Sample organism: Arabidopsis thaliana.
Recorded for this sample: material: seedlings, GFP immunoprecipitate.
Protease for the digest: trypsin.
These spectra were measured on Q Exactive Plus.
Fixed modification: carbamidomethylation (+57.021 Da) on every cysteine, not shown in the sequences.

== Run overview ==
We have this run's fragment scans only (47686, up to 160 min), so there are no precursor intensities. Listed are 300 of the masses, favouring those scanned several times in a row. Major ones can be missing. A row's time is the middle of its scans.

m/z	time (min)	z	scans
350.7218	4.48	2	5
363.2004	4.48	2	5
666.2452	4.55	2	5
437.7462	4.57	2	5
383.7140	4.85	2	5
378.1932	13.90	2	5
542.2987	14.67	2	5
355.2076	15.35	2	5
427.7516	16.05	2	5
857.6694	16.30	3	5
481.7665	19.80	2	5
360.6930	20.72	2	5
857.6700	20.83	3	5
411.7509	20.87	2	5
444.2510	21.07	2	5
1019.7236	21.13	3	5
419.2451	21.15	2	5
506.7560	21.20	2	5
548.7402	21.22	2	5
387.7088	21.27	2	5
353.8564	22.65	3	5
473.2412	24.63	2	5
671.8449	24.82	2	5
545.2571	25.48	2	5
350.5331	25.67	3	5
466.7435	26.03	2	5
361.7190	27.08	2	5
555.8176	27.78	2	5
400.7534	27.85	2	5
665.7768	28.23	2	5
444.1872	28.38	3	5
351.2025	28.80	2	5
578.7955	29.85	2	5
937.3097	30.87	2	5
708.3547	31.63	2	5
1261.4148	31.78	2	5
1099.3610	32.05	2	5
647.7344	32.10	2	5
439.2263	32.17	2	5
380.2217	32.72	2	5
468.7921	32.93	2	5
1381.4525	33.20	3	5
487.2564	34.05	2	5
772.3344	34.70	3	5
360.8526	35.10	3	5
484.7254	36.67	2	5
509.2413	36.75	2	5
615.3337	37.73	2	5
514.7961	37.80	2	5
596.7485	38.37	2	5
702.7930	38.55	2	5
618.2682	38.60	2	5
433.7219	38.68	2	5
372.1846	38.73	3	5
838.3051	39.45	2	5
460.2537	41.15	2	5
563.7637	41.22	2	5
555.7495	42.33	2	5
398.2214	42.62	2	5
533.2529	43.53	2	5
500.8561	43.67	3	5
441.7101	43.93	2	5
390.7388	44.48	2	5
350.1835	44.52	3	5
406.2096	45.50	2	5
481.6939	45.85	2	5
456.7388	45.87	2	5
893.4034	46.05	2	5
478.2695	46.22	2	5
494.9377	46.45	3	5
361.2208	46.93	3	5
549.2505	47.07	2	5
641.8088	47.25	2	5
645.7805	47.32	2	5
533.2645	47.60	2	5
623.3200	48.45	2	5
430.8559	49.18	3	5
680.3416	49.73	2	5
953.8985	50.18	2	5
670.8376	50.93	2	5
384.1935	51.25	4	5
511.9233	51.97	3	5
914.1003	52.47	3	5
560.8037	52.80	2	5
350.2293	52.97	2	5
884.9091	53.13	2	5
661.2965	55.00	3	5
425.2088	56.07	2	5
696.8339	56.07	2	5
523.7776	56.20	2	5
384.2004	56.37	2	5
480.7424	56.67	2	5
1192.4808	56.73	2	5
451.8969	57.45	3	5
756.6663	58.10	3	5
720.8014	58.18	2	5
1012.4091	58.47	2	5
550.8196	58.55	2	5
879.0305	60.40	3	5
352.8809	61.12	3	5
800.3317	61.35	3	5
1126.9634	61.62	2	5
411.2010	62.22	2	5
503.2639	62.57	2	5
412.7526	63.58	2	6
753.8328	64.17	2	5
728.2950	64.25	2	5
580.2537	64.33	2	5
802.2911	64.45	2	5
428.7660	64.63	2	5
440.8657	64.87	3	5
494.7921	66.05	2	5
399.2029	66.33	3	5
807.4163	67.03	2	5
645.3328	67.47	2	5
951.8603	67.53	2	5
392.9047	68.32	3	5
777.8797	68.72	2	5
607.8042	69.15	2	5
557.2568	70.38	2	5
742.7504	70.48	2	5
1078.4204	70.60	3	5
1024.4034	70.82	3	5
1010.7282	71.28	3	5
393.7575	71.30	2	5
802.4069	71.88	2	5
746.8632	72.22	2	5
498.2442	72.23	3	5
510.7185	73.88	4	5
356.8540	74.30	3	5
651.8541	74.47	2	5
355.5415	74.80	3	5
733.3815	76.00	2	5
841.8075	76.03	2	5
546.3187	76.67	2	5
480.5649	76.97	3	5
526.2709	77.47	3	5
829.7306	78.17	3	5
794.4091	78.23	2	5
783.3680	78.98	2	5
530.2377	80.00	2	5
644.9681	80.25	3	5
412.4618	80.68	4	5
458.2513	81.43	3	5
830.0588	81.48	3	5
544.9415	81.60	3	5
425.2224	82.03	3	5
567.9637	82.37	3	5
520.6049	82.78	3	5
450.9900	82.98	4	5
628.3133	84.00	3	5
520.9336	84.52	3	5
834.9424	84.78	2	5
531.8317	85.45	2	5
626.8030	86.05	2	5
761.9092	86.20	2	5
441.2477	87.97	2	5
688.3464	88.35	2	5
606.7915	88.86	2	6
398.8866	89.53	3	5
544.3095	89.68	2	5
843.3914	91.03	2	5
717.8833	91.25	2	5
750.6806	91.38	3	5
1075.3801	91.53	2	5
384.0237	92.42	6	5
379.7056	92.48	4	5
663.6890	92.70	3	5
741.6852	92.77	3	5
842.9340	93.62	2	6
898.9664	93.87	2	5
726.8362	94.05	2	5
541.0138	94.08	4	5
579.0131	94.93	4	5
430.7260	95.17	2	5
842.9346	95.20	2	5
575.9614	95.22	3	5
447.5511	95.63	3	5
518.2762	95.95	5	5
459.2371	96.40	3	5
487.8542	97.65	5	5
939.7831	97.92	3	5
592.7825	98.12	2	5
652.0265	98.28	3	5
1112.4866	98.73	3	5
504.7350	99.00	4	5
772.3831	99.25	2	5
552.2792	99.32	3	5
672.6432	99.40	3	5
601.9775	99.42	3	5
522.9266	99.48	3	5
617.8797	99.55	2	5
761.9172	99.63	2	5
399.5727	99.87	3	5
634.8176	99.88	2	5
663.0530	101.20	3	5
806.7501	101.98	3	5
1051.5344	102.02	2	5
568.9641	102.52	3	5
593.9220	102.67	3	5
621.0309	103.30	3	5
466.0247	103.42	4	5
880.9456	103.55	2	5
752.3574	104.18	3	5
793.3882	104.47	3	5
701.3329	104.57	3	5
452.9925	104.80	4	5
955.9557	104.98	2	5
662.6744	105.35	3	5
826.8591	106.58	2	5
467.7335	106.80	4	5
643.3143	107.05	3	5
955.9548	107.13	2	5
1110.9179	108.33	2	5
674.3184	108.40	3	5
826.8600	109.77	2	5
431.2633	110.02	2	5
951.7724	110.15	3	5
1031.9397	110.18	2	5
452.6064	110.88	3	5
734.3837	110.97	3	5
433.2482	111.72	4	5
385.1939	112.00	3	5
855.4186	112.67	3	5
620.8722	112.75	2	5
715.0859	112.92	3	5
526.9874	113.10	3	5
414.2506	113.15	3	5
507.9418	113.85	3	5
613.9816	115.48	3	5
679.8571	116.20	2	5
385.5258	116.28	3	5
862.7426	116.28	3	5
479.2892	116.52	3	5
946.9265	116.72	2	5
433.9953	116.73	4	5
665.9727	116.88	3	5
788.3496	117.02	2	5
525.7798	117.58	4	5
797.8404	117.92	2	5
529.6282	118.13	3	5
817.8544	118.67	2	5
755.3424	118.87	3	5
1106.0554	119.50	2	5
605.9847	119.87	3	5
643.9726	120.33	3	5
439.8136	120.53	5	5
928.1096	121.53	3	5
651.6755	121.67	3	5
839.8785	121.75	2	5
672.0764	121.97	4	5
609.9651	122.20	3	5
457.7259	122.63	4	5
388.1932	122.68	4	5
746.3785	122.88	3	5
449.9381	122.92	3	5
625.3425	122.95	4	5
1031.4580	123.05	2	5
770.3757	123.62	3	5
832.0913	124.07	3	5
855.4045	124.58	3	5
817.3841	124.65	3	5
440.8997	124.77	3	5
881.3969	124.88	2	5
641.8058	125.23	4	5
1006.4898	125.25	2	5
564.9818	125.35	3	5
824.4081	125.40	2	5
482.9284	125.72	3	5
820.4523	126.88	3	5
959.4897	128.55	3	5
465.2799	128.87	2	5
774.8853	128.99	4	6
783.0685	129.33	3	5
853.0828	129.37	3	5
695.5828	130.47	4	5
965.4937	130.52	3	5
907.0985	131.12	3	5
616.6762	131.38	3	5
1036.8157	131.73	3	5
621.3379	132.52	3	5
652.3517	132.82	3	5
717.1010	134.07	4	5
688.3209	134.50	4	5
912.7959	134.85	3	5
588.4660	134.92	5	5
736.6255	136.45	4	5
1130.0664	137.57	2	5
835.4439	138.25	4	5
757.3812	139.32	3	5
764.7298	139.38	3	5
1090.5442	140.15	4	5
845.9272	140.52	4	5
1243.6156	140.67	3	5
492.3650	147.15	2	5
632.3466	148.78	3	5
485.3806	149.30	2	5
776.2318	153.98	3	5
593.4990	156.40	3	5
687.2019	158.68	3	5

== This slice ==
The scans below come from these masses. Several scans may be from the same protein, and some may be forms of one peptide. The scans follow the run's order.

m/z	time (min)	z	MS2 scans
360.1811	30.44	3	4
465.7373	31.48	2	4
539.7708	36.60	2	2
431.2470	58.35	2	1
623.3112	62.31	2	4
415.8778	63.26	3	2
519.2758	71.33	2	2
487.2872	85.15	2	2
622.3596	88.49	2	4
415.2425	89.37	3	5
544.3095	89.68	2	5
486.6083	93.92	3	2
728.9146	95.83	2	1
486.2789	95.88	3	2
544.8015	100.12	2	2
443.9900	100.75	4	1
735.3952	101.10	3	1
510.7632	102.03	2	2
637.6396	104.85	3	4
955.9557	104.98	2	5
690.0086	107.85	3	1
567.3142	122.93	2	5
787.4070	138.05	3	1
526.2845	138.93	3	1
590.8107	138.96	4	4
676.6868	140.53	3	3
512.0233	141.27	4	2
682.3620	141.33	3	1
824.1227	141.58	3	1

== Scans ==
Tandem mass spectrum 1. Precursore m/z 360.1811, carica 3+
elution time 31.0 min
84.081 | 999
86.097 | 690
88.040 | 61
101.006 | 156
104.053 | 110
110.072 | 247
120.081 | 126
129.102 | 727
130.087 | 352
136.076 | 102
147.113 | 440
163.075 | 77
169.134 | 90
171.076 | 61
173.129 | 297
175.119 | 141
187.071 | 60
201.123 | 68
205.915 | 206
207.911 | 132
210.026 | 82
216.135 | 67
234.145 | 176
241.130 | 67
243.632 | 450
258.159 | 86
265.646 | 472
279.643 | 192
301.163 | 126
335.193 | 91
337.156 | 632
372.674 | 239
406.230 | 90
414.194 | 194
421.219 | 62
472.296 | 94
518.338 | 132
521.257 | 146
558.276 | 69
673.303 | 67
Proposed peptide: TRYHDATSK (prob. 0.99)
Protein: Protein argonaute 1 (AGO1, O04379)
Interpreted peaks:
K-NH3 immonium 84.081
D immonium 88.040
H immonium 110.072
y1-H2O 129.102
y1-NH3 130.087
Y immonium 136.076
y1 147.113
y2-H2O 216.135
y2 234.145
b2-NH3 241.130
b2 258.159
b4++ 279.643
y3 335.193
b5++ 337.156
b6++ 372.674
y4 406.230
b7-H2O++ 414.194
b3 421.219
y5 521.257
b4 558.276
b5 673.303

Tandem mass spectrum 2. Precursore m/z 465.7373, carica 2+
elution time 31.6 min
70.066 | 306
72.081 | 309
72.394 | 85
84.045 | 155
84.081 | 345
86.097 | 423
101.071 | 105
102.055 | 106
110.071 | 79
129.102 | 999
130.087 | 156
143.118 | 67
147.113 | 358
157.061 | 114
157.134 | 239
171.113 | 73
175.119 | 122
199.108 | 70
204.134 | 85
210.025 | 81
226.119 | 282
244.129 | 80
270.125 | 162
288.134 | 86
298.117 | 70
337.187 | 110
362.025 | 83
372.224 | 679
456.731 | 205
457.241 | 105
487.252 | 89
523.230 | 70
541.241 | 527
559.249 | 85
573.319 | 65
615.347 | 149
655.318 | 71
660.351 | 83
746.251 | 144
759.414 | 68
Proposed peptide: EWKDPQK (prob. 0.98)
Protein: Protein argonaute 1 (AGO1, O04379)
Interpreted peaks:
P immonium 70.066
E-H2O immonium 84.045
K-NH3 immonium 84.081
Q immonium 101.071
a1 102.055
y1-H2O 129.102
y1-NH3 130.087
y1 147.113
y4++ 244.129
a2 288.134
b2-H2O 298.117
y3 372.224
prec-H2O++ 456.731
y4 487.252
b4-H2O 541.241
b4 559.249
y5 615.347

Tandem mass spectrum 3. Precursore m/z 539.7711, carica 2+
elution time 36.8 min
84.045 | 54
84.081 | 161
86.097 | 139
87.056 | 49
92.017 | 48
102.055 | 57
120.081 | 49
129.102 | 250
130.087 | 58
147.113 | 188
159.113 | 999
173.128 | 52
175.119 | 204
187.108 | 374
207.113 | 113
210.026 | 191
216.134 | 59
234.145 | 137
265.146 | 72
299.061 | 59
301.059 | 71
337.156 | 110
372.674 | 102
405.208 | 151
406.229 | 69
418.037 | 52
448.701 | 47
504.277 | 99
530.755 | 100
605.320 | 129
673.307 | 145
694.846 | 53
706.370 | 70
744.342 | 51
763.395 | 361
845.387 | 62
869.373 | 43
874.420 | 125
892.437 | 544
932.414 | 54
Same neutral mass as scan 1, at another charge, but 6 min later. Shared peaks include that scan's b5, b5++, b6++, y1, y2 and y4.
Proposed peptide: TRYHDATSK (prob. 0.90)
Protein: Protein argonaute 1 (AGO1, O04379)
Interpreted peaks:
K-NH3 immonium 84.081
y1-H2O 129.102
y1-NH3 130.087
y1 147.113
y2-H2O 216.134
y2 234.145
b5++ 337.156
b6++ 372.674
y4 406.229
prec-H2O++ 530.755
b5 673.307
b6 744.342
b7 845.387
b8 932.414

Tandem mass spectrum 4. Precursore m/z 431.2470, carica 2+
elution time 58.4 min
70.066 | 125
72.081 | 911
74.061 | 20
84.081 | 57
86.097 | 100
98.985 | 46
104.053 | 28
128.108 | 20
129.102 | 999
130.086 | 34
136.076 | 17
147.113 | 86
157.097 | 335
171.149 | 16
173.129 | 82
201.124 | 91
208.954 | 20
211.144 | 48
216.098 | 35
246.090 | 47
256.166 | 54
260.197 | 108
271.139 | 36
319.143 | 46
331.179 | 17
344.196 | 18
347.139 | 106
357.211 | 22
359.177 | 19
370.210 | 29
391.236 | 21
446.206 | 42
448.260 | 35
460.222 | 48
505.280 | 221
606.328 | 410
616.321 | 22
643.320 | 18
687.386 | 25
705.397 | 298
Proposed peptide: GVVTGGMIK (prob. 0.99)
Protein: Protein argonaute 1 (AGO1, O04379)
Interpreted peaks:
V immonium 72.081
T immonium 74.061
K-NH3 immonium 84.081
L/I immonium 86.097
M immonium 104.053
a2 129.102
y1-NH3 130.086
y1 147.113
b2 157.097
internal VT-CO 173.129
internal VT 201.124
internal TGG 216.098
internal GGM 246.090
b3 256.166
y2 260.197
y7-H2O++ 344.196
internal TGGM 347.139
b4 357.211
internal GGMI 359.177
y3 391.236
y4 448.260
y5 505.280
y6 606.328
y7-H2O 687.386
y7 705.397

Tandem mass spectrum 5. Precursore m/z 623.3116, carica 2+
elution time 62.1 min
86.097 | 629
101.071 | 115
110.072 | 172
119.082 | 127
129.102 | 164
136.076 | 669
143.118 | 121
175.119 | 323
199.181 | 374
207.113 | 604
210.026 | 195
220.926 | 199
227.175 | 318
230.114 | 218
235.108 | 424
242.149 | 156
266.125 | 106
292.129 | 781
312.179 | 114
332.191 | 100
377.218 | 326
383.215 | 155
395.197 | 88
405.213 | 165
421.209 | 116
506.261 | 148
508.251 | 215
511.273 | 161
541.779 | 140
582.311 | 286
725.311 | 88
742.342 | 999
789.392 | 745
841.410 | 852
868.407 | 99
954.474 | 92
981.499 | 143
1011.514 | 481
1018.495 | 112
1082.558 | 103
Proposed peptide: YAGLVCAQAHR (prob. 0.99)
Protein: Protein argonaute 1 (AGO1, O04379) (or a close relative)
Interpreted peaks:
L/I immonium 86.097
Q immonium 101.071
H immonium 110.072
Y immonium 136.076
y1 175.119
a2 207.113
b2 235.108
internal AGL 242.149
b3 292.129
y2 312.179
a4 377.218
y3 383.215
b4 405.213
y7++ 421.209
y9++ 506.261
y4 511.273
y10++ 541.779
y5 582.311
y6-NH3 725.311
y6 742.342
y7 841.410
y9 1011.514
y10 1082.558

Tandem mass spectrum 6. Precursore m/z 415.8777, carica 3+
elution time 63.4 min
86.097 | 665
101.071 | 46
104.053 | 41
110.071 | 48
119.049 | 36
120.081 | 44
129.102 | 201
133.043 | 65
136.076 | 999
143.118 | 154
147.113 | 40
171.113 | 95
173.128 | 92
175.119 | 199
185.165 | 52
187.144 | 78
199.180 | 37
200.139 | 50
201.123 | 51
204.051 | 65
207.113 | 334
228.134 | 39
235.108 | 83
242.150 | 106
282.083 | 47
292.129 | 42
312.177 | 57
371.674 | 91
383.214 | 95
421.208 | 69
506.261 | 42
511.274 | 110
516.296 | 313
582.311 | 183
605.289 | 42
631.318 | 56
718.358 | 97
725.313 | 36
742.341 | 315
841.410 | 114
The same neutral mass as scan 5, at another charge. Shared peaks include that scan's y2, y3, y4, y5, y6, y7, y7++ and y9++.
Proposed peptide: YAGLVCAQAHR (prob. 0.99)
Protein: Protein argonaute 1 (AGO1, O04379) (or a close relative)
Interpreted peaks:
L/I immonium 86.097
Q immonium 101.071
H immonium 110.071
C(cam) immonium 133.043
Y immonium 136.076
internal GL-CO 143.118
internal GL 171.113
y1 175.119
a2 207.113
b2 235.108
internal AGL 242.150
b3 292.129
y2 312.177
y6++ 371.674
y3 383.214
y7++ 421.208
y9++ 506.261
y4 511.274
y5 582.311
y6-NH3 725.313
y6 742.341
y7 841.410

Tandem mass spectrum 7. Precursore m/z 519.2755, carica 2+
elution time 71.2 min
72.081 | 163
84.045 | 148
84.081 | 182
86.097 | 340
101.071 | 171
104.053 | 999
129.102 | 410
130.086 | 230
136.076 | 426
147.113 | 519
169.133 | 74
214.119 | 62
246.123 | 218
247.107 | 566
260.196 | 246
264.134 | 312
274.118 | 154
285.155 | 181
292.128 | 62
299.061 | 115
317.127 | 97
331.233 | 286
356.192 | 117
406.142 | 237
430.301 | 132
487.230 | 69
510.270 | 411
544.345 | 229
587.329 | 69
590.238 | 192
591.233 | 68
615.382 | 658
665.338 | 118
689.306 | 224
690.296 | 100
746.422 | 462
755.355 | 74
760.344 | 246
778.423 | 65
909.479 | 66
Proposed peptide: QYMANVALK (prob. 0.99)
Protein: Protein argonaute 1 (AGO1, O04379)
Interpreted peaks:
V immonium 72.081
Q-NH3 immonium 84.045
K-NH3 immonium 84.081
L/I immonium 86.097
a1 101.071
M immonium 104.053
y1-H2O 129.102
y1-NH3 130.086
Y immonium 136.076
y1 147.113
internal NV 214.119
y2 260.196
a2 264.134
b2-H2O 274.118
internal ANV 285.155
b2 292.128
internal MAN 317.127
y3 331.233
internal ANVA 356.192
b3-NH3 406.142
y4 430.301
prec-H2O++ 510.270
y5 544.345
b5-H2O 590.238
y6 615.382
b6-H2O 689.306
b6-NH3 690.296
y7 746.422
b7-H2O 760.344
y8 909.479

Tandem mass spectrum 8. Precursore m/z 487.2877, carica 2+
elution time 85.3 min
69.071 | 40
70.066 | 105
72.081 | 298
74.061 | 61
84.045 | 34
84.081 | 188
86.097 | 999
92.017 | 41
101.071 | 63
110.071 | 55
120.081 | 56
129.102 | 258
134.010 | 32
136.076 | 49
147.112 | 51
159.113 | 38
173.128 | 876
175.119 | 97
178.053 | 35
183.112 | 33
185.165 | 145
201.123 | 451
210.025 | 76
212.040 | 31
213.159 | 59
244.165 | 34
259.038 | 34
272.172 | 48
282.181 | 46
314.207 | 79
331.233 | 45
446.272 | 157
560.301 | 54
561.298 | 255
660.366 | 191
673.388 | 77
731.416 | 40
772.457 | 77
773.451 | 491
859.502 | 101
Proposed peptide: TVLVDALSR (prob. 0.99)
Protein: Protein argonaute 1 (AGO1, O04379)
Interpreted peaks:
V immonium 72.081
a1 74.061
L/I immonium 86.097
a2 173.128
y1 175.119
b2-H2O 183.112
internal VL-CO 185.165
b2 201.123
internal VL 213.159
b3 314.207
y4 446.272
y5 561.298
y6 660.366
y7 773.451

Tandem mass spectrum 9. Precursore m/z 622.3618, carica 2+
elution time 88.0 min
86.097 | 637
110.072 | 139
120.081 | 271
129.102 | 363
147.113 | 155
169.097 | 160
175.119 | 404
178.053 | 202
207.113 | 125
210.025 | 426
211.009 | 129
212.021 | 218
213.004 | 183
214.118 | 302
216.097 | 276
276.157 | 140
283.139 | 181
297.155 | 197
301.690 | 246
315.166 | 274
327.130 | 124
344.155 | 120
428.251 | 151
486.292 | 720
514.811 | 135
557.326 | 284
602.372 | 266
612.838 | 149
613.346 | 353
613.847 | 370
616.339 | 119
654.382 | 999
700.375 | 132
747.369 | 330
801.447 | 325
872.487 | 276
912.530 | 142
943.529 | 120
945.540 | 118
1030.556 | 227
Proposed peptide: NTVLVDALSRR (prob. 0.99)
Protein: Protein argonaute 1 (AGO1, O04379)
Interpreted peaks:
L/I immonium 86.097
y1 175.119
b2 216.097
b3-H2O 297.155
y5++ 301.690
b3 315.166
b4 428.251
y9++ 514.811
y5 602.372
prec-NH3++ 613.847
y6-NH3 700.375
y8-NH3 912.530

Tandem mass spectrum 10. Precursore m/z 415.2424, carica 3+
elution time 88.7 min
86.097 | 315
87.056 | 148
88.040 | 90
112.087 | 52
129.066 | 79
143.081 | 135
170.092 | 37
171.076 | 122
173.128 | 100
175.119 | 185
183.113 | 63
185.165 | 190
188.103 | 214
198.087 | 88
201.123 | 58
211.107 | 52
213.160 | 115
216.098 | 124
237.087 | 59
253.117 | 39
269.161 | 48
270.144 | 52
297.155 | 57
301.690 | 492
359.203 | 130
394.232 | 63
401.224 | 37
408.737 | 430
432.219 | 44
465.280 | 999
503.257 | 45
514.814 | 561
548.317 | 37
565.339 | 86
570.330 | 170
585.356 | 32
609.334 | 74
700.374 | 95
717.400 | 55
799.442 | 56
Same neutral mass as scan 9, at another charge. Recurring here: that scan's b2, y1, y5++ and y9++.
Proposed peptide: NTVLVDALSRR (prob. 0.99)
Protein: Protein argonaute 1 (AGO1, O04379)
Interpreted peaks:
L/I immonium 86.097
a1 87.056
D immonium 88.040
R-NH3 immonium 112.087
internal TV-CO 173.128
y1 175.119
internal TV-H2O 183.113
internal VL-CO 185.165
a2 188.103
b2-H2O 198.087
internal TV 201.123
internal VL 213.160
b2 216.098
b3-H2O 297.155
y5++ 301.690
y6++ 359.203
y3-NH3 401.224
y7++ 408.737
y8++ 465.280
y9++ 514.814
y10++ 565.339
y6-NH3 700.374
y6 717.400
y7-NH3 799.442

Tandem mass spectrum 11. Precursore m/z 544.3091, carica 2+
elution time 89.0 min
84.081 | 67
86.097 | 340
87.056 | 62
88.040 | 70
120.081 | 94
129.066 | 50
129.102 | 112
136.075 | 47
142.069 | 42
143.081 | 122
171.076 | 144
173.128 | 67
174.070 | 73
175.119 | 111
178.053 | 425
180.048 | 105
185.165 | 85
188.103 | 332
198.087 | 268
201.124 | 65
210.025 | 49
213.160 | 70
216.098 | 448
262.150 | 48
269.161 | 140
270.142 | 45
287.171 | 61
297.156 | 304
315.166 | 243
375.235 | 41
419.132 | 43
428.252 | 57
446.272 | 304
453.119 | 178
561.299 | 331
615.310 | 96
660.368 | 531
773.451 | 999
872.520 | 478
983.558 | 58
Relative to scan 8, the neutral mass is about 114.04 Da heavier. Recurring here: scan 8's y1, y4, y5, y6 and y7. Shifted by that mass: that scan's b2 to 315.166 (b3 here), b3 to 428.252 (b4 here).
Proposed peptide: NTVLVDALSR (prob. 0.99)
Protein: Protein argonaute 1 (AGO1, O04379)
Interpreted peaks:
L/I immonium 86.097
a1 87.056
D immonium 88.040
internal TV-CO 173.128
y1 175.119
internal VL-CO 185.165
a2 188.103
b2-H2O 198.087
internal TV 201.124
internal VL 213.160
b2 216.098
y2 262.150
a3 287.171
b3-H2O 297.156
b3 315.166
y3 375.235
b4 428.252
y4 446.272
y5 561.299
y6 660.368
y7 773.451
y8 872.520

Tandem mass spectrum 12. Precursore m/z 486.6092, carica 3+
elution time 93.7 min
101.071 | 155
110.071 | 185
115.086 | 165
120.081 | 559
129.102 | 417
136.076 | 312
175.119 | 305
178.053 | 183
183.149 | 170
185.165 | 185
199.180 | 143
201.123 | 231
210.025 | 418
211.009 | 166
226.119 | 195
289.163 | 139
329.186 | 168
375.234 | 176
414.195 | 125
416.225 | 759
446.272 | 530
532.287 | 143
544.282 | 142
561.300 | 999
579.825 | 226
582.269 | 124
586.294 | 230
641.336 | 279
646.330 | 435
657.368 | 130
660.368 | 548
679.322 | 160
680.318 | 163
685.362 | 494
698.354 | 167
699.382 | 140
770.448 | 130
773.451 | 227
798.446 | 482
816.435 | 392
Against scan 11, this peptide measures about 370.20 Da heavier. The peaks in common include that scan's y1, y3, y4, y5, y6 and y7. Moved by the same mass: that scan's b2 to 586.294 (b6 here), b3 to 685.362 (b7 here), b4 to 798.446 (b8 here).
Proposed peptide: VGGRN[Deamidated]TVLVDALSR (prob. 0.90)
Protein: Protein argonaute 1 (AGO1, O04379)
Interpreted peaks:
a2 129.102
y1 175.119
internal TV 201.123
y3 375.234
y4 446.272
y5 561.300
b6 586.294
a7 657.368
y6 660.368
b7 685.362
a8 770.448
y7 773.451
b8 798.446

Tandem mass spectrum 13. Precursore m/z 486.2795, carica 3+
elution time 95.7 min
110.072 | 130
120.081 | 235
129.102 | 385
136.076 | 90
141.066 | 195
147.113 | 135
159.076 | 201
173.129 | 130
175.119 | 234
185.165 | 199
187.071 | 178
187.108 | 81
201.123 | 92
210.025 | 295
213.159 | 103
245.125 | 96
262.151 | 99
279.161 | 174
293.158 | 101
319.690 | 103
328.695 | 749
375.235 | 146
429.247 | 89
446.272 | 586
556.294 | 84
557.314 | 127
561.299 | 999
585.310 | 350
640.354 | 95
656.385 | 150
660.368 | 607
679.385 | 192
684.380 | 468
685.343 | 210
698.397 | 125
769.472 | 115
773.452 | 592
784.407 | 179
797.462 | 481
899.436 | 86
Against scan 12, this peptide measures about 0.99 Da lighter. The peaks in common include that scan's y1, y3, y4, y5, y6 and y7. Moved by the same mass: scan 12's b6 to 585.310, b7 to 684.380, b8 to 797.462.
Proposed peptide: VGGRNTVLVDALSR (prob. 0.99)
Protein: Protein argonaute 1 (AGO1, O04379)
Interpreted peaks:
a2 129.102
internal DA-CO 159.076
internal TV-CO 173.129
y1 175.119
internal VL-CO 185.165
internal DA 187.071
internal TV 201.123
internal VL 213.159
y2-NH3 245.125
y2 262.151
b6++ 293.158
y3 375.235
y4-NH3 429.247
y4 446.272
a6 557.314
y5 561.299
b6 585.310
a7 656.385
y6 660.368
y13++ 679.385
b7 684.380
a8 769.472
y7 773.452
b8 797.462

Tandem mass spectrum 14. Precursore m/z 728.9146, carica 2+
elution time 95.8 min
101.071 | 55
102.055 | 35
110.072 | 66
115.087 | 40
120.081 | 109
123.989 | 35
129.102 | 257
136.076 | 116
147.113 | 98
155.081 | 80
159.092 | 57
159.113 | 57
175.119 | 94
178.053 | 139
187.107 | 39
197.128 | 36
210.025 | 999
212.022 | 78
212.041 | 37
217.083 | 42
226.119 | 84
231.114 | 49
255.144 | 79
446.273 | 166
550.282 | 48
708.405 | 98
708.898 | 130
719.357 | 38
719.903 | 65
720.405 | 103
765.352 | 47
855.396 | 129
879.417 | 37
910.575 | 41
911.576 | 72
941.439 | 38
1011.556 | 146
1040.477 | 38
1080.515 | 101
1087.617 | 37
Proposed peptide: VGGRNTVLVDALSR (prob. 0.60); none of these (prob. 0.40)
Protein: Protein argonaute 1 (AGO1, O04379), if the peptide is right
Interpreted peaks:
a2 129.102
y1 175.119
y4 446.273
prec-H2O++ 719.903
prec-NH3++ 720.405
b10 1011.556
y10 1087.617

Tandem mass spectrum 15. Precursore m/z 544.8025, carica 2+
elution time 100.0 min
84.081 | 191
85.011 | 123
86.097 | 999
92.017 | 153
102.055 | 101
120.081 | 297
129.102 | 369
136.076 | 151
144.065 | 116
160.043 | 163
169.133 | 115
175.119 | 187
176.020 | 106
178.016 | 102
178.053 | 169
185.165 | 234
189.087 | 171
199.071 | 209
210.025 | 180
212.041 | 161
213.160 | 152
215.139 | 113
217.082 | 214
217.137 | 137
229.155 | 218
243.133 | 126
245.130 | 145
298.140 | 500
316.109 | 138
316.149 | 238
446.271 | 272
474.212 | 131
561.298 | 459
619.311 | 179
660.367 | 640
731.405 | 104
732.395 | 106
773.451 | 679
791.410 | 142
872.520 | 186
Against scan 11, the neutral mass is about 0.99 Da heavier. Recurring here: scan 11's y1, y4, y5, y6, y7 and y8. Shifted by that mass: that scan's b2 to 217.082, b3 to 316.149.
Proposed peptide: N[Deamidated]TVLVDALSR (prob. 0.98)
Protein: Protein argonaute 1 (AGO1, O04379)
Interpreted peaks:
L/I immonium 86.097
y1 175.119
internal VL-CO 185.165
a2 189.087
b2-H2O 199.071
internal VL 213.160
b2 217.082
b3-H2O 298.140
b3 316.149
y4 446.271
y5 561.298
y6 660.367
y7 773.451
y8 872.520

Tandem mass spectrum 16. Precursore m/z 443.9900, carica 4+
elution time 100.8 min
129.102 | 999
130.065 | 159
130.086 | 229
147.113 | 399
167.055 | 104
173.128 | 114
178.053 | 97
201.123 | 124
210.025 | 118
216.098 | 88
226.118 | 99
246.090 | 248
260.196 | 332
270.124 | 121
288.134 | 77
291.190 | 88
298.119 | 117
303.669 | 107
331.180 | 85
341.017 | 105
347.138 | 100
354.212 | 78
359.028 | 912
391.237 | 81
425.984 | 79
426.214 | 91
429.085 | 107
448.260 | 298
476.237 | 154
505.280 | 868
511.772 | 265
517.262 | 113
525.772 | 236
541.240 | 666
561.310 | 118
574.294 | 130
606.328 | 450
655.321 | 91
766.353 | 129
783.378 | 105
Relative to scan 4, this peptide measures about 911.45 Da heavier. Shared peaks include scan 4's y1, y2, y3, y4, y5 and y6.
Proposed peptide: EWKDPQKGVVTGGMIK (prob. 0.90)
Protein: Protein argonaute 1 (AGO1, O04379)
Interpreted peaks:
y1-H2O 129.102
y1-NH3 130.086
y1 147.113
internal VT-CO 173.128
internal VT 201.123
internal TGG 216.098
internal PQ 226.118
internal GGM 246.090
y2 260.196
a2 288.134
b2-H2O 298.119
y6++ 303.669
internal TGGM 347.138
internal PQK 354.212
y3 391.237
b3-H2O 426.214
y4 448.260
b8-H2O++ 476.237
y5 505.280
b9-H2O++ 525.772
b4-H2O 541.240
y6 606.328
b6-H2O 766.353

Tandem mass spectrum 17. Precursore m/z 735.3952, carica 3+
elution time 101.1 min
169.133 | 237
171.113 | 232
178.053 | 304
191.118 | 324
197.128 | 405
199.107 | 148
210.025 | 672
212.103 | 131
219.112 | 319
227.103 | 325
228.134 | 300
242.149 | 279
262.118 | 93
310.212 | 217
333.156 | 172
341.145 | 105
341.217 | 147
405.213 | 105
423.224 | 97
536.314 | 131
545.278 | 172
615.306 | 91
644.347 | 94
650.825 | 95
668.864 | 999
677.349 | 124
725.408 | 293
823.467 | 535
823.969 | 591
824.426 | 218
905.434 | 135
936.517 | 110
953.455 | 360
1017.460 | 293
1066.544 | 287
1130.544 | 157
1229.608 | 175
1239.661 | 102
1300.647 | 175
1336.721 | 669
Proposed peptide: AFNPEPVLPPVSARPEQVEK (prob. 0.90)
Protein: Protein argonaute 1 (AGO1, O04379)
Interpreted peaks:
a2 191.118
b2 219.112
internal PVL 310.212
b3 333.156
internal NPE 341.145
internal PEPV 423.224
y5-NH3 615.306
y12++ 668.864
y13++ 725.408
y15++ 823.467
y15++ M+1 823.969
y17++ 936.517
y11 1239.661
y12 1336.721

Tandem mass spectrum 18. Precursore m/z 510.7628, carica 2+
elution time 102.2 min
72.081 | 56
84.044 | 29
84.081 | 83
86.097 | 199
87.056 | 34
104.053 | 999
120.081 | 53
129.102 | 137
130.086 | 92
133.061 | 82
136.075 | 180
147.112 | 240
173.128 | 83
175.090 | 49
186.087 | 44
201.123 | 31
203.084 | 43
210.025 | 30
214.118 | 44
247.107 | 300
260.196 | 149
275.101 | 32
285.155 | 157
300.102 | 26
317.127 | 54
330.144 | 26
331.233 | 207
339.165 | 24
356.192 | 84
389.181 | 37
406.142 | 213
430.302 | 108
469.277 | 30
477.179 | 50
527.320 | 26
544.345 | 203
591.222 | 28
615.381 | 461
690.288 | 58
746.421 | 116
Relative to scan 7, the neutral mass is about 17.03 Da lighter. The peaks in common include scan 7's y1, y2, y3, y4, y5, y6 and y7. Shifted by that mass: scan 7's b2 to 275.101.
Proposed peptide: [Gln->pyro-Glu]-QYMANVALK (prob. 0.99)
Protein: Protein argonaute 1 (AGO1, O04379)
Interpreted peaks:
V immonium 72.081
a1 84.044
K-NH3 immonium 84.081
L/I immonium 86.097
N immonium 87.056
M immonium 104.053
y1-H2O 129.102
y1-NH3 130.086
Y immonium 136.075
y1 147.112
internal MA-CO 175.090
internal AN 186.087
internal MA 203.084
internal NV 214.118
a2 247.107
y2 260.196
b2 275.101
internal ANV 285.155
internal MAN 317.127
y3 331.233
internal ANVA 356.192
b3 406.142
y4 430.302
b4 477.179
y5-NH3 527.320
y5 544.345
b5 591.222
y6 615.381
b6 690.288
y7 746.421

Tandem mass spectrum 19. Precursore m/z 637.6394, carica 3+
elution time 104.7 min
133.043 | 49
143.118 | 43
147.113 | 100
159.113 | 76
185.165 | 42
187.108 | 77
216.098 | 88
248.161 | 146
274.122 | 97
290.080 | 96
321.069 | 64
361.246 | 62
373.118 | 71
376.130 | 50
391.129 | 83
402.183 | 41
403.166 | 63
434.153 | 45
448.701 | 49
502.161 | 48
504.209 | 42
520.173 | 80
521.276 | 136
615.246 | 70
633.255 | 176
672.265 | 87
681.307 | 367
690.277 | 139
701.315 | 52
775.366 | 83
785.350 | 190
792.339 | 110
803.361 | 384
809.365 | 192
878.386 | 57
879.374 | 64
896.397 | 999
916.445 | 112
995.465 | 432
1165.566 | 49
Proposed peptide: ICETELGIVSQCCLTK (prob. 0.99)
Protein: Protein argonaute 1 (AGO1, O04379)
Interpreted peaks:
C(cam) immonium 133.043
y1 147.113
internal VS-CO 159.113
internal VS 187.108
internal SQ 216.098
y2 248.161
b2 274.122
internal CE 290.080
internal CC 321.069
y3 361.246
internal CET-H2O 373.118
internal SQC 376.130
internal CET 391.129
b3 403.166
internal CCL 434.153
y7++ 448.701
b4 504.209
internal CETE 520.173
y4 521.276
b5-H2O 615.246
b5 633.255
y5 681.307
a7 775.366
b7-H2O 785.350
y6-NH3 792.339
b7 803.361
y6 809.365
y7-H2O 878.386
y7-NH3 879.374
y7 896.397
b8 916.445
y8 995.465
y10 1165.566

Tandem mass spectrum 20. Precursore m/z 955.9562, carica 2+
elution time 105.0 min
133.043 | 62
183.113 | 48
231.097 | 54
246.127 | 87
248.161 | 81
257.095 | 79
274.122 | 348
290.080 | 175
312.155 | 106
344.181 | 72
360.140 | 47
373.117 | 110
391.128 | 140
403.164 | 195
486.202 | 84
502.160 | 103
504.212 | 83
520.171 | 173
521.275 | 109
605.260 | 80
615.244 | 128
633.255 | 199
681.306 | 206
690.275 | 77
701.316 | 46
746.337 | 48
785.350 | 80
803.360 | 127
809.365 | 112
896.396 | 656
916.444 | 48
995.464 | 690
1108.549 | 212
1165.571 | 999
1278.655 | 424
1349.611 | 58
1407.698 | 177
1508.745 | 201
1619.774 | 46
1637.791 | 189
Same neutral mass as scan 19, at another charge and at about the same time. The peaks in common include scan 19's b8, y2, y4, y5, y6, y7, y8 and y10.
Proposed peptide: ICETELGIVSQCCLTK (prob. 0.99)
Protein: Protein argonaute 1 (AGO1, O04379)
Interpreted peaks:
C(cam) immonium 133.043
internal ET 231.097
a2 246.127
y2 248.161
b2 274.122
internal CE 290.080
internal TEL 344.181
internal ETE 360.140
internal CET-H2O 373.117
internal CET 391.128
b3 403.164
b4-H2O 486.202
b4 504.212
internal CETE 520.171
y4 521.275
a5 605.260
b5-H2O 615.244
b5 633.255
y5 681.306
b6 746.337
b7-H2O 785.350
b7 803.360
y6 809.365
y7 896.396
b8 916.444
y8 995.464
y9 1108.549
y10 1165.571
y11 1278.655
y12 1407.698
y13 1508.745
y14-H2O 1619.774
y14 1637.791

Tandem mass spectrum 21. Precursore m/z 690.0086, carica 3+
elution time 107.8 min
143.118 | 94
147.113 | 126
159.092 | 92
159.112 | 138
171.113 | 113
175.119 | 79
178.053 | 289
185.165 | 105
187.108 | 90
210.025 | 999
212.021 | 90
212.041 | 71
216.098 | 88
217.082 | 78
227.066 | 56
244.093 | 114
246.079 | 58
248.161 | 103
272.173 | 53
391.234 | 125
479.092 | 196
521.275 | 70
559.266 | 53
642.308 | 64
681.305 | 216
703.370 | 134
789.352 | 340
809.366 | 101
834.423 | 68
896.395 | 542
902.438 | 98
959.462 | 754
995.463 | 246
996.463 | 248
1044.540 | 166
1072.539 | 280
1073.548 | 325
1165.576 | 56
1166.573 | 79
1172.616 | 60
Proposed peptide: RICETELGIVSQCCLTK selected as M+1 (prob. 0.99)
Protein: Protein argonaute 1 (AGO1, O04379)
Interpreted peaks:
internal LG-CO 143.118
y1 147.113
internal VS-CO 159.112
internal LG 171.113
internal VS 187.108
internal SQ 216.098
y2 248.161
y4 521.275
b4 559.266
b5-H2O 642.308
y5 681.305
b6 789.352
y6 809.366
y7 896.395
b7 902.438
b8 959.462
y8 995.463
y8 M+1 996.463
b9 1072.539
b9 M+1 1073.548
y10 1165.576
y10 M+1 1166.573

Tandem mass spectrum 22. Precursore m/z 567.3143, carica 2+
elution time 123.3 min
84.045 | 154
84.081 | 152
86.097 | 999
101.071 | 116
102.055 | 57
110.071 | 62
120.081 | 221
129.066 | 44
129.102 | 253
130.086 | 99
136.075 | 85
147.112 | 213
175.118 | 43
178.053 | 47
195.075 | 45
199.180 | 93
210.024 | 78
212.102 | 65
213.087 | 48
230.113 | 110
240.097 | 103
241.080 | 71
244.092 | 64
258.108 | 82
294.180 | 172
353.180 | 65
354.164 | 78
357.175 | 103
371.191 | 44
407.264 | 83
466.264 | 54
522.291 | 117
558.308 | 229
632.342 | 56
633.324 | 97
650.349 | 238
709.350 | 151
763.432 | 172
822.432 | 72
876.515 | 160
Proposed peptide: QELIQDLFK (prob. 0.99)
Protein: Protein argonaute 1 (AGO1, O04379)
Interpreted peaks:
E-H2O immonium 84.045
K-NH3 immonium 84.081
L/I immonium 86.097
a1 101.071
E immonium 102.055
F immonium 120.081
y1-H2O 129.102
y1-NH3 130.086
y1 147.112
a2 230.113
b2-H2O 240.097
b2-NH3 241.080
internal QD 244.092
b2 258.108
y2 294.180
b3-H2O 353.180
b3-NH3 354.164
internal IQD 357.175
b3 371.191
y3 407.264
b4-H2O 466.264
y4 522.291
prec-H2O++ 558.308
y5-H2O 632.342
y5-NH3 633.324
y5 650.349
b6-H2O 709.350
y6 763.432
b7-H2O 822.432
y7 876.515

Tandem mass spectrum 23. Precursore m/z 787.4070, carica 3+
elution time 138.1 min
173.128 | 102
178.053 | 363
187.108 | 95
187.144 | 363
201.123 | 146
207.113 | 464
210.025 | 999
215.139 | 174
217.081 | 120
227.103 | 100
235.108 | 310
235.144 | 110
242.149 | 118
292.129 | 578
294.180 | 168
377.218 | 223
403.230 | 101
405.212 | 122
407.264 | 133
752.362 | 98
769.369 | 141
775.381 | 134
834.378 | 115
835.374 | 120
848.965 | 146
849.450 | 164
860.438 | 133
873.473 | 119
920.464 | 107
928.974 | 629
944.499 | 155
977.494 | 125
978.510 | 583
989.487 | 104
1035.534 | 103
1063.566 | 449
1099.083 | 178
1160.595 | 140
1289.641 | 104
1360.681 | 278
Compared with scan 6, the neutral mass is about 1114.59 Da heavier. The peaks in common include that scan's b2 and b3. Moved by the same mass, divided by the ion's charge: scan 6's y6++ to 928.974 (y15++ here), y7++ to 978.510 (y16++ here), y9++ to 1063.566 (y18++ here).
Proposed peptide: YAGLVCAQAHRQELIQDLFK (prob. 0.90)
Protein: Protein argonaute 1 (AGO1, O04379)
Interpreted peaks:
a2 207.113
b2 235.108
internal IQ 242.149
b3 292.129
y2 294.180
a4 377.218
b4 405.212
y3 407.264
y14++ 848.965
y15-NH3++ 920.464
y15++ 928.974
b17++ 977.494
y16++ 978.510
y18++ 1063.566
y19++ 1099.083

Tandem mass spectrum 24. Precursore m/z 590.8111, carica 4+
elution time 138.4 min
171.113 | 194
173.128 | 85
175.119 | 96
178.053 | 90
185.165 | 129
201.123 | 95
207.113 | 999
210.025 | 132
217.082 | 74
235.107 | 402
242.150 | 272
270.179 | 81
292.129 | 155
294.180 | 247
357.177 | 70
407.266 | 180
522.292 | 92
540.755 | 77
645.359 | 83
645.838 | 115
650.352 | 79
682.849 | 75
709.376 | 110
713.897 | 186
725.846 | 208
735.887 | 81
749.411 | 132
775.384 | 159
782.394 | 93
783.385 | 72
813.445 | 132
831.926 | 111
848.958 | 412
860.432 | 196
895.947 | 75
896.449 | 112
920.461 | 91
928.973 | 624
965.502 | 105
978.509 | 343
The same neutral mass as scan 23, at another charge and at about the same time. Recurring here: that scan's b2, b3, y2, y3, y14++, y15++ and y16++.
Proposed peptide: YAGLVCAQAHRQELIQDLFK (prob. 0.99)
Protein: Protein argonaute 1 (AGO1, O04379)
Interpreted peaks:
internal GL 171.113
a2 207.113
b2 235.107
internal IQ 242.150
internal GLV 270.179
b3 292.129
y2 294.180
internal IQD 357.177
y3 407.266
y4 522.292
y10++ 645.359
y5 650.352
y18+++ 709.376
y11++ 713.897
y12++ 749.411
y13++ 813.445
y14++ 848.958
y15-NH3++ 920.461
y15++ 928.973
y16++ 978.509

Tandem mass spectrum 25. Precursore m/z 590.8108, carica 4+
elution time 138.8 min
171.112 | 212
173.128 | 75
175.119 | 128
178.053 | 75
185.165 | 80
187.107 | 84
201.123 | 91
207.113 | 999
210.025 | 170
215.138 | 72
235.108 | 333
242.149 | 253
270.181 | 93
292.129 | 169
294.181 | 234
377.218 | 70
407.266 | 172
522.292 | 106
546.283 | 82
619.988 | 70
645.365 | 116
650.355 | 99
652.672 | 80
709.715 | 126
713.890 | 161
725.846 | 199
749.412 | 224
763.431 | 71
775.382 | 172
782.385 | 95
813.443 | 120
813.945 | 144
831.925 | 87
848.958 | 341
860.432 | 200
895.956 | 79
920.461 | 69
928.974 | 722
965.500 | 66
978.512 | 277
Same precursor as scan 24 and at about the same time. Shared peaks include scan 24's y5, y10++, y11++, y12++, y13++, y14++, y15++ and y16++.
Proposed peptide: YAGLVCAQAHRQELIQDLFK (prob. 0.99)
Protein: Protein argonaute 1 (AGO1, O04379)
Interpreted peaks:
internal GL 171.112
a2 207.113
b2 235.108
internal IQ 242.149
internal GLV 270.181
b3 292.129
y2 294.181
y3 407.266
y4 522.292
y10++ 645.365
y5 650.355
y16+++ 652.672
y11++ 713.890
y12++ 749.412
y6 763.431
y13++ 813.443
y13++ M+1 813.945
y14++ 848.958
y15-NH3++ 920.461
y15++ 928.974
y16++ 978.512

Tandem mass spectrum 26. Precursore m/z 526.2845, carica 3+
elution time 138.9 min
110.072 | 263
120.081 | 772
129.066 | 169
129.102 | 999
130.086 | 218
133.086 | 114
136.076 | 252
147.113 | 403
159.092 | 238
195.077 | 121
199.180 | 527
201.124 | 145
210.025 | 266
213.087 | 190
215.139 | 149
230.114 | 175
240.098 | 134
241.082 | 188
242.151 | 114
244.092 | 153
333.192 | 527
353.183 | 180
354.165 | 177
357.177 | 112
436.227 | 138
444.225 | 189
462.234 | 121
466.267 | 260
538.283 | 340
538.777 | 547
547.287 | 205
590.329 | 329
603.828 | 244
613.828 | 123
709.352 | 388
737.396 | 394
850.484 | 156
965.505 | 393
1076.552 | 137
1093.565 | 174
Compared with scan 22, the neutral mass is about 443.22 Da heavier. The peaks in common include scan 22's y1. Moved by the same mass: that scan's y2 to 737.396 (y5 here), y3 to 850.484 (y6 here), y4 to 965.505 (y7 here), y5 to 1093.565 (y8 here).
Proposed peptide: QELIQDLFKEWK (prob. 0.99)
Protein: Protein argonaute 1 (AGO1, O04379)
Interpreted peaks:
F immonium 120.081
y1-H2O 129.102
y1-NH3 130.086
y1 147.113
W immonium 159.092
a2 230.114
b2-H2O 240.098
b2-NH3 241.082
internal IQ 242.151
internal QD 244.092
y2 333.192
b3-H2O 353.183
b3-NH3 354.165
internal IQD 357.177
y3-H2O 444.225
y3 462.234
b4-H2O 466.267
y8-H2O++ 538.283
y8-NH3++ 538.777
y8++ 547.287
y4 590.329
y9++ 603.828
b10-H2O++ 613.828
b6-H2O 709.352
y5 737.396
y6 850.484
y7 965.505
y8 1093.565

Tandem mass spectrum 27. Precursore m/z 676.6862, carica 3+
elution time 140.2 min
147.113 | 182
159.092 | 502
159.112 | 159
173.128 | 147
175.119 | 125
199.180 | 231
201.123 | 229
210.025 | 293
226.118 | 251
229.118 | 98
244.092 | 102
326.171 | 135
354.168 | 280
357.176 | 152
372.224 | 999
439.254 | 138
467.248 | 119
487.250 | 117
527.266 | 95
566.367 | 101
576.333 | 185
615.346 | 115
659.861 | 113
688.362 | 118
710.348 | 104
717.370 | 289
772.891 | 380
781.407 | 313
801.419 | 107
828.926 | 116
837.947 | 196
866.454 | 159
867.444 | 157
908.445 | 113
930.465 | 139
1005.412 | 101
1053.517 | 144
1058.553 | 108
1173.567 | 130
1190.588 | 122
Against scan 2, this peptide measures about 1097.58 Da heavier. Shared peaks include that scan's y1, y3, y4 and y5.
Proposed peptide: [Gln->pyro-Glu]-QELIQDLFKEWKDPQK (prob. 0.99)
Protein: Protein argonaute 1 (AGO1, O04379)
Interpreted peaks:
y1 147.113
W immonium 159.092
internal DL-CO 201.123
internal PQ 226.118
internal DL 229.118
internal QD 244.092
a3 326.171
b3 354.168
internal IQD 357.176
y3 372.224
a4 439.254
b4 467.248
y4 487.250
y5 615.346
y10++ 659.861
b6 710.348
y11++ 717.370
y12-NH3++ 772.891
y12++ 781.407
y6 801.419
b13++ 828.926
y13++ 837.947
y7 930.465
y8 1058.553

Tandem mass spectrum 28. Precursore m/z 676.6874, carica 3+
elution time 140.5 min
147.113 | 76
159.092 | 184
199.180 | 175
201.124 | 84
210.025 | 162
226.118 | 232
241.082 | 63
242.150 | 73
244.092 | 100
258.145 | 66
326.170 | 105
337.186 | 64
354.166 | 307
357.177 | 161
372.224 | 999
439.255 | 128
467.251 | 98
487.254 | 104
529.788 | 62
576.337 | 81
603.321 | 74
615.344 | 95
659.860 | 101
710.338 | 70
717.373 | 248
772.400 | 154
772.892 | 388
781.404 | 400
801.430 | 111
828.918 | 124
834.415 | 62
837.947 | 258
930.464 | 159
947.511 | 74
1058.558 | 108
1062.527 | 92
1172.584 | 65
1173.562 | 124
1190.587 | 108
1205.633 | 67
The same precursor as scan 27 and at about the same time. Shared peaks include that scan's y5, y6, y7, y8, y10++, y11++, y12++ and y13++.
Proposed peptide: [Gln->pyro-Glu]-QELIQDLFKEWKDPQK (prob. 0.99)
Protein: Protein argonaute 1 (AGO1, O04379)
Interpreted peaks:
y1 147.113
W immonium 159.092
internal PQ 226.118
b2 241.082
internal IQ 242.150
internal QD 244.092
y2-NH3 258.145
a3 326.170
b3 354.166
internal IQD 357.177
y3 372.224
a4 439.255
b4 467.251
y4 487.254
y8++ 529.788
y9++ 603.321
y5 615.344
y10++ 659.860
b6 710.338
y11++ 717.373
y12-H2O++ 772.400
y12-NH3++ 772.892
y12++ 781.404
y6 801.430
b13++ 828.918
y13++ 837.947
y7 930.464
y8 1058.558
y9 1205.633

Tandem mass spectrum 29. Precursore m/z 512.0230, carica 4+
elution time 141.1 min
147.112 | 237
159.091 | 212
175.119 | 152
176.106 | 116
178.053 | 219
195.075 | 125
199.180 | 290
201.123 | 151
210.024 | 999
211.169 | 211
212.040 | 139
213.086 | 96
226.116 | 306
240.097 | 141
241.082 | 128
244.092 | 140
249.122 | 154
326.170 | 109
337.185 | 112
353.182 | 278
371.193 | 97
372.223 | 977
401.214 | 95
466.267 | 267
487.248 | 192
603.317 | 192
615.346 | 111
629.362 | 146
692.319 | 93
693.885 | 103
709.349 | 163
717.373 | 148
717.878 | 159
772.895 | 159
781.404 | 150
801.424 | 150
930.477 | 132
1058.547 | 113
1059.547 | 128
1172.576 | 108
Compared with scan 28, this peptide measures about 17.02 Da heavier. The peaks in common include scan 28's y4, y5, y6, y7, y8, y9++, y11++ and y12++. Shifted by that mass: that scan's b3 to 371.193.
Proposed peptide: QELIQDLFKEWKDPQK (prob. 0.99)
Protein: Protein argonaute 1 (AGO1, O04379)
Interpreted peaks:
y1 147.112
W immonium 159.091
internal DP 213.086
internal PQ 226.116
b2-H2O 240.097
b2-NH3 241.082
internal QD 244.092
b3-H2O 353.182
b3 371.193
y3 372.223
y6++ 401.214
b4-H2O 466.267
y4 487.248
y9++ 603.317
y5 615.346
b6-H2O 709.349
y11++ 717.373
y11++ M+1 717.878
y12-NH3++ 772.895
y12++ 781.404
y6 801.424
y7 930.477
y8 1058.547
y8 M+1 1059.547

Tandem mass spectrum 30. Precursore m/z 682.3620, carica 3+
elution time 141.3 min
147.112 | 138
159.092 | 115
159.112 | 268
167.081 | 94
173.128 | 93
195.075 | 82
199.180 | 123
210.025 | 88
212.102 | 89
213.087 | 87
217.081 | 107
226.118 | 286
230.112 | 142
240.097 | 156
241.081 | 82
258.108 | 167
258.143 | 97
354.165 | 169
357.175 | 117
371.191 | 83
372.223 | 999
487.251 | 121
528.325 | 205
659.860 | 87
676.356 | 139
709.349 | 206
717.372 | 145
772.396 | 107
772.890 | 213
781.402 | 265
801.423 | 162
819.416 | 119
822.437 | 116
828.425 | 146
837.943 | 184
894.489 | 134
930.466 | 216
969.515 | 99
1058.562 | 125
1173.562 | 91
Same neutral mass as scan 29, in a different charge state and at about the same time. The peaks in common include scan 29's y1, y3, y4, y6, y7, y8, y11++ and y12++.
Proposed peptide: QELIQDLFKEWKDPQK (prob. 0.99)
Protein: Protein argonaute 1 (AGO1, O04379)
Interpreted peaks:
y1 147.112
W immonium 159.092
internal DP 213.087
internal PQ 226.118
a2 230.112
b2-H2O 240.097
b2-NH3 241.081
b2 258.108
y2-NH3 258.143
b3-NH3 354.165
internal IQD 357.175
b3 371.191
y3 372.223
y4 487.251
y10++ 659.860
prec-H2O+++ 676.356
b6-H2O 709.349
y11++ 717.372
y12-H2O++ 772.396
y12-NH3++ 772.890
y12++ 781.402
y6 801.423
b7-H2O 822.437
b13-H2O++ 828.425
y13++ 837.943
y14++ 894.489
y7 930.466
y8 1058.562

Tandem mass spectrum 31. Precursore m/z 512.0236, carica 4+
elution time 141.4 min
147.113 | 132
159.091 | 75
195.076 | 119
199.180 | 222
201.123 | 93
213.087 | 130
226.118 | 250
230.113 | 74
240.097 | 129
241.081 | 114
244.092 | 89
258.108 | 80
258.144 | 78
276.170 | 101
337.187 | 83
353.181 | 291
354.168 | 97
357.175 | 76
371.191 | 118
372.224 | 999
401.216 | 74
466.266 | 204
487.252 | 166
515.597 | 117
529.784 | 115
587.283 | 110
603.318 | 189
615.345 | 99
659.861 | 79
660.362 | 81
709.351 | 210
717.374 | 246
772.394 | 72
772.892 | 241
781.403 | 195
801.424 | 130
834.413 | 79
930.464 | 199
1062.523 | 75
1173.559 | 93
The same neutral mass as scan 30, at another charge and at about the same time. The peaks in common include scan 30's y1, y3, y4, y6, y7, y10++, y11++ and y12++.
Proposed peptide: QELIQDLFKEWKDPQK (prob. 0.99)
Protein: Protein argonaute 1 (AGO1, O04379)
Interpreted peaks:
y1 147.113
W immonium 159.091
internal DP 213.087
internal PQ 226.118
a2 230.113
b2-H2O 240.097
b2-NH3 241.081
internal QD 244.092
b2 258.108
y2-NH3 258.144
internal FK 276.170
b3-H2O 353.181
b3-NH3 354.168
internal IQD 357.175
b3 371.191
y3 372.224
y6++ 401.216
b4-H2O 466.266
y4 487.252
y8++ 529.784
y9++ 603.318
y5 615.345
y10++ 659.861
y10++ M+1 660.362
b6-H2O 709.351
y11++ 717.374
y12-H2O++ 772.394
y12-NH3++ 772.892
y12++ 781.403
y6 801.424
y7 930.464

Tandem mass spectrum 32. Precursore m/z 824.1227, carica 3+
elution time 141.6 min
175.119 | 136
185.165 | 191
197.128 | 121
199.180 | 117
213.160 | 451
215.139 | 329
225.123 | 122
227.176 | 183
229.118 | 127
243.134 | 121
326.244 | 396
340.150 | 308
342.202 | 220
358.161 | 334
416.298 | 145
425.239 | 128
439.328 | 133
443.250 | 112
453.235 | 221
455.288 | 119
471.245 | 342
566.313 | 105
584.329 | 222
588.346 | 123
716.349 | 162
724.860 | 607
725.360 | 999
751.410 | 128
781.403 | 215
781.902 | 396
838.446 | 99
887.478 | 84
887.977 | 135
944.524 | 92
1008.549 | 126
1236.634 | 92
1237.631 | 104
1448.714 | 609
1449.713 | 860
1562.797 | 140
Proposed peptide: EIDLLIVILPDNNGSLYGDLKR (prob. 0.99)
Protein: Protein argonaute 1 (AGO1, O04379)
Interpreted peaks:
y1 175.119
internal IV-CO 185.165
internal LL-CO 199.180
internal IV 213.160
a2 215.139
b2-H2O 225.123
internal LL 227.176
internal ID 229.118
b2 243.134
internal LIV 326.244
b3-H2O 340.150
internal IDL 342.202
b3 358.161
y3 416.298
internal LLIV 439.328
a4 443.250
b4-H2O 453.235
internal IDLL 455.288
b4 471.245
b5-H2O 566.313
b5 584.329
y5 588.346
y13-NH3++ 716.349
y13++ 724.860
y13++ M+1 725.360
y6 751.410
y14++ 781.403
y14++ M+1 781.902
y16++ 887.478
y16++ M+1 887.977
y9 1008.549
y11 1236.634
y11 M+1 1237.631
y13 1448.714
y13 M+1 1449.713

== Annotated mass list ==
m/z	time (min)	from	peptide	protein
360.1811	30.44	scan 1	TRYHDATSK	AGO1
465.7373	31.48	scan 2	EWKDPQK	AGO1
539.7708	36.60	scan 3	TRYHDATSK	AGO1
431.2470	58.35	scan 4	GVVTGGMIK	AGO1
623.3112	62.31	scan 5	YAGLVCAQAHR	AGO1 (or a close relative)
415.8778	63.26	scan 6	YAGLVCAQAHR	AGO1 (or a close relative)
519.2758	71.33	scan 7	QYMANVALK	AGO1
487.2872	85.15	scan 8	TVLVDALSR	AGO1
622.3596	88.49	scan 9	NTVLVDALSRR	AGO1
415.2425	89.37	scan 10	NTVLVDALSRR	AGO1
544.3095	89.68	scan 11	NTVLVDALSR	AGO1
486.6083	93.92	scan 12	VGGRN[Deamidated]TVLVDALSR	AGO1
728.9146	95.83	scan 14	VGGRNTVLVDALSR (uncertain)	AGO1, if the peptide is right
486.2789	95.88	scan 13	VGGRNTVLVDALSR	AGO1
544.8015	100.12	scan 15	N[Deamidated]TVLVDALSR	AGO1
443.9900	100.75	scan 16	EWKDPQKGVVTGGMIK	AGO1
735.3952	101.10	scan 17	AFNPEPVLPPVSARPEQVEK	AGO1
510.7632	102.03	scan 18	[Gln->pyro-Glu]-QYMANVALK	AGO1
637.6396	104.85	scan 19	ICETELGIVSQCCLTK	AGO1
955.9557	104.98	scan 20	ICETELGIVSQCCLTK	AGO1
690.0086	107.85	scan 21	RICETELGIVSQCCLTK selected as M+1	AGO1
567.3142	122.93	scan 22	QELIQDLFK	AGO1
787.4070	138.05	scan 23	YAGLVCAQAHRQELIQDLFK	AGO1
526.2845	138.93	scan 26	QELIQDLFKEWK	AGO1
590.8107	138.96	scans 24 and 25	YAGLVCAQAHRQELIQDLFK	AGO1
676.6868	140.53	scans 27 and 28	[Gln->pyro-Glu]-QELIQDLFKEWKDPQK	AGO1
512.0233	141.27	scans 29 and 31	QELIQDLFKEWKDPQK	AGO1
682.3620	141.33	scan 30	QELIQDLFKEWKDPQK	AGO1
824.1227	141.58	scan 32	EIDLLIVILPDNNGSLYGDLKR	AGO1

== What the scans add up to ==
- Scans 1, 2, 3, 4, 5, 6, 7, 8, 9, 10, 11, 12, 13, 15, 16, 17, 18, 19, 20, 21, 22, 23, 24, 25, 26, 27, 28, 29, 30, 31 and 32: 18 peptides of Protein argonaute 1 (AGO1, O04379). These scans cover residues 636-655, 659-667, 673-710, 718-726, 731-745 and 789-824 of its 1048 residues. 1 of the peptides could also come from a close relative. Scan 14 may belong here too.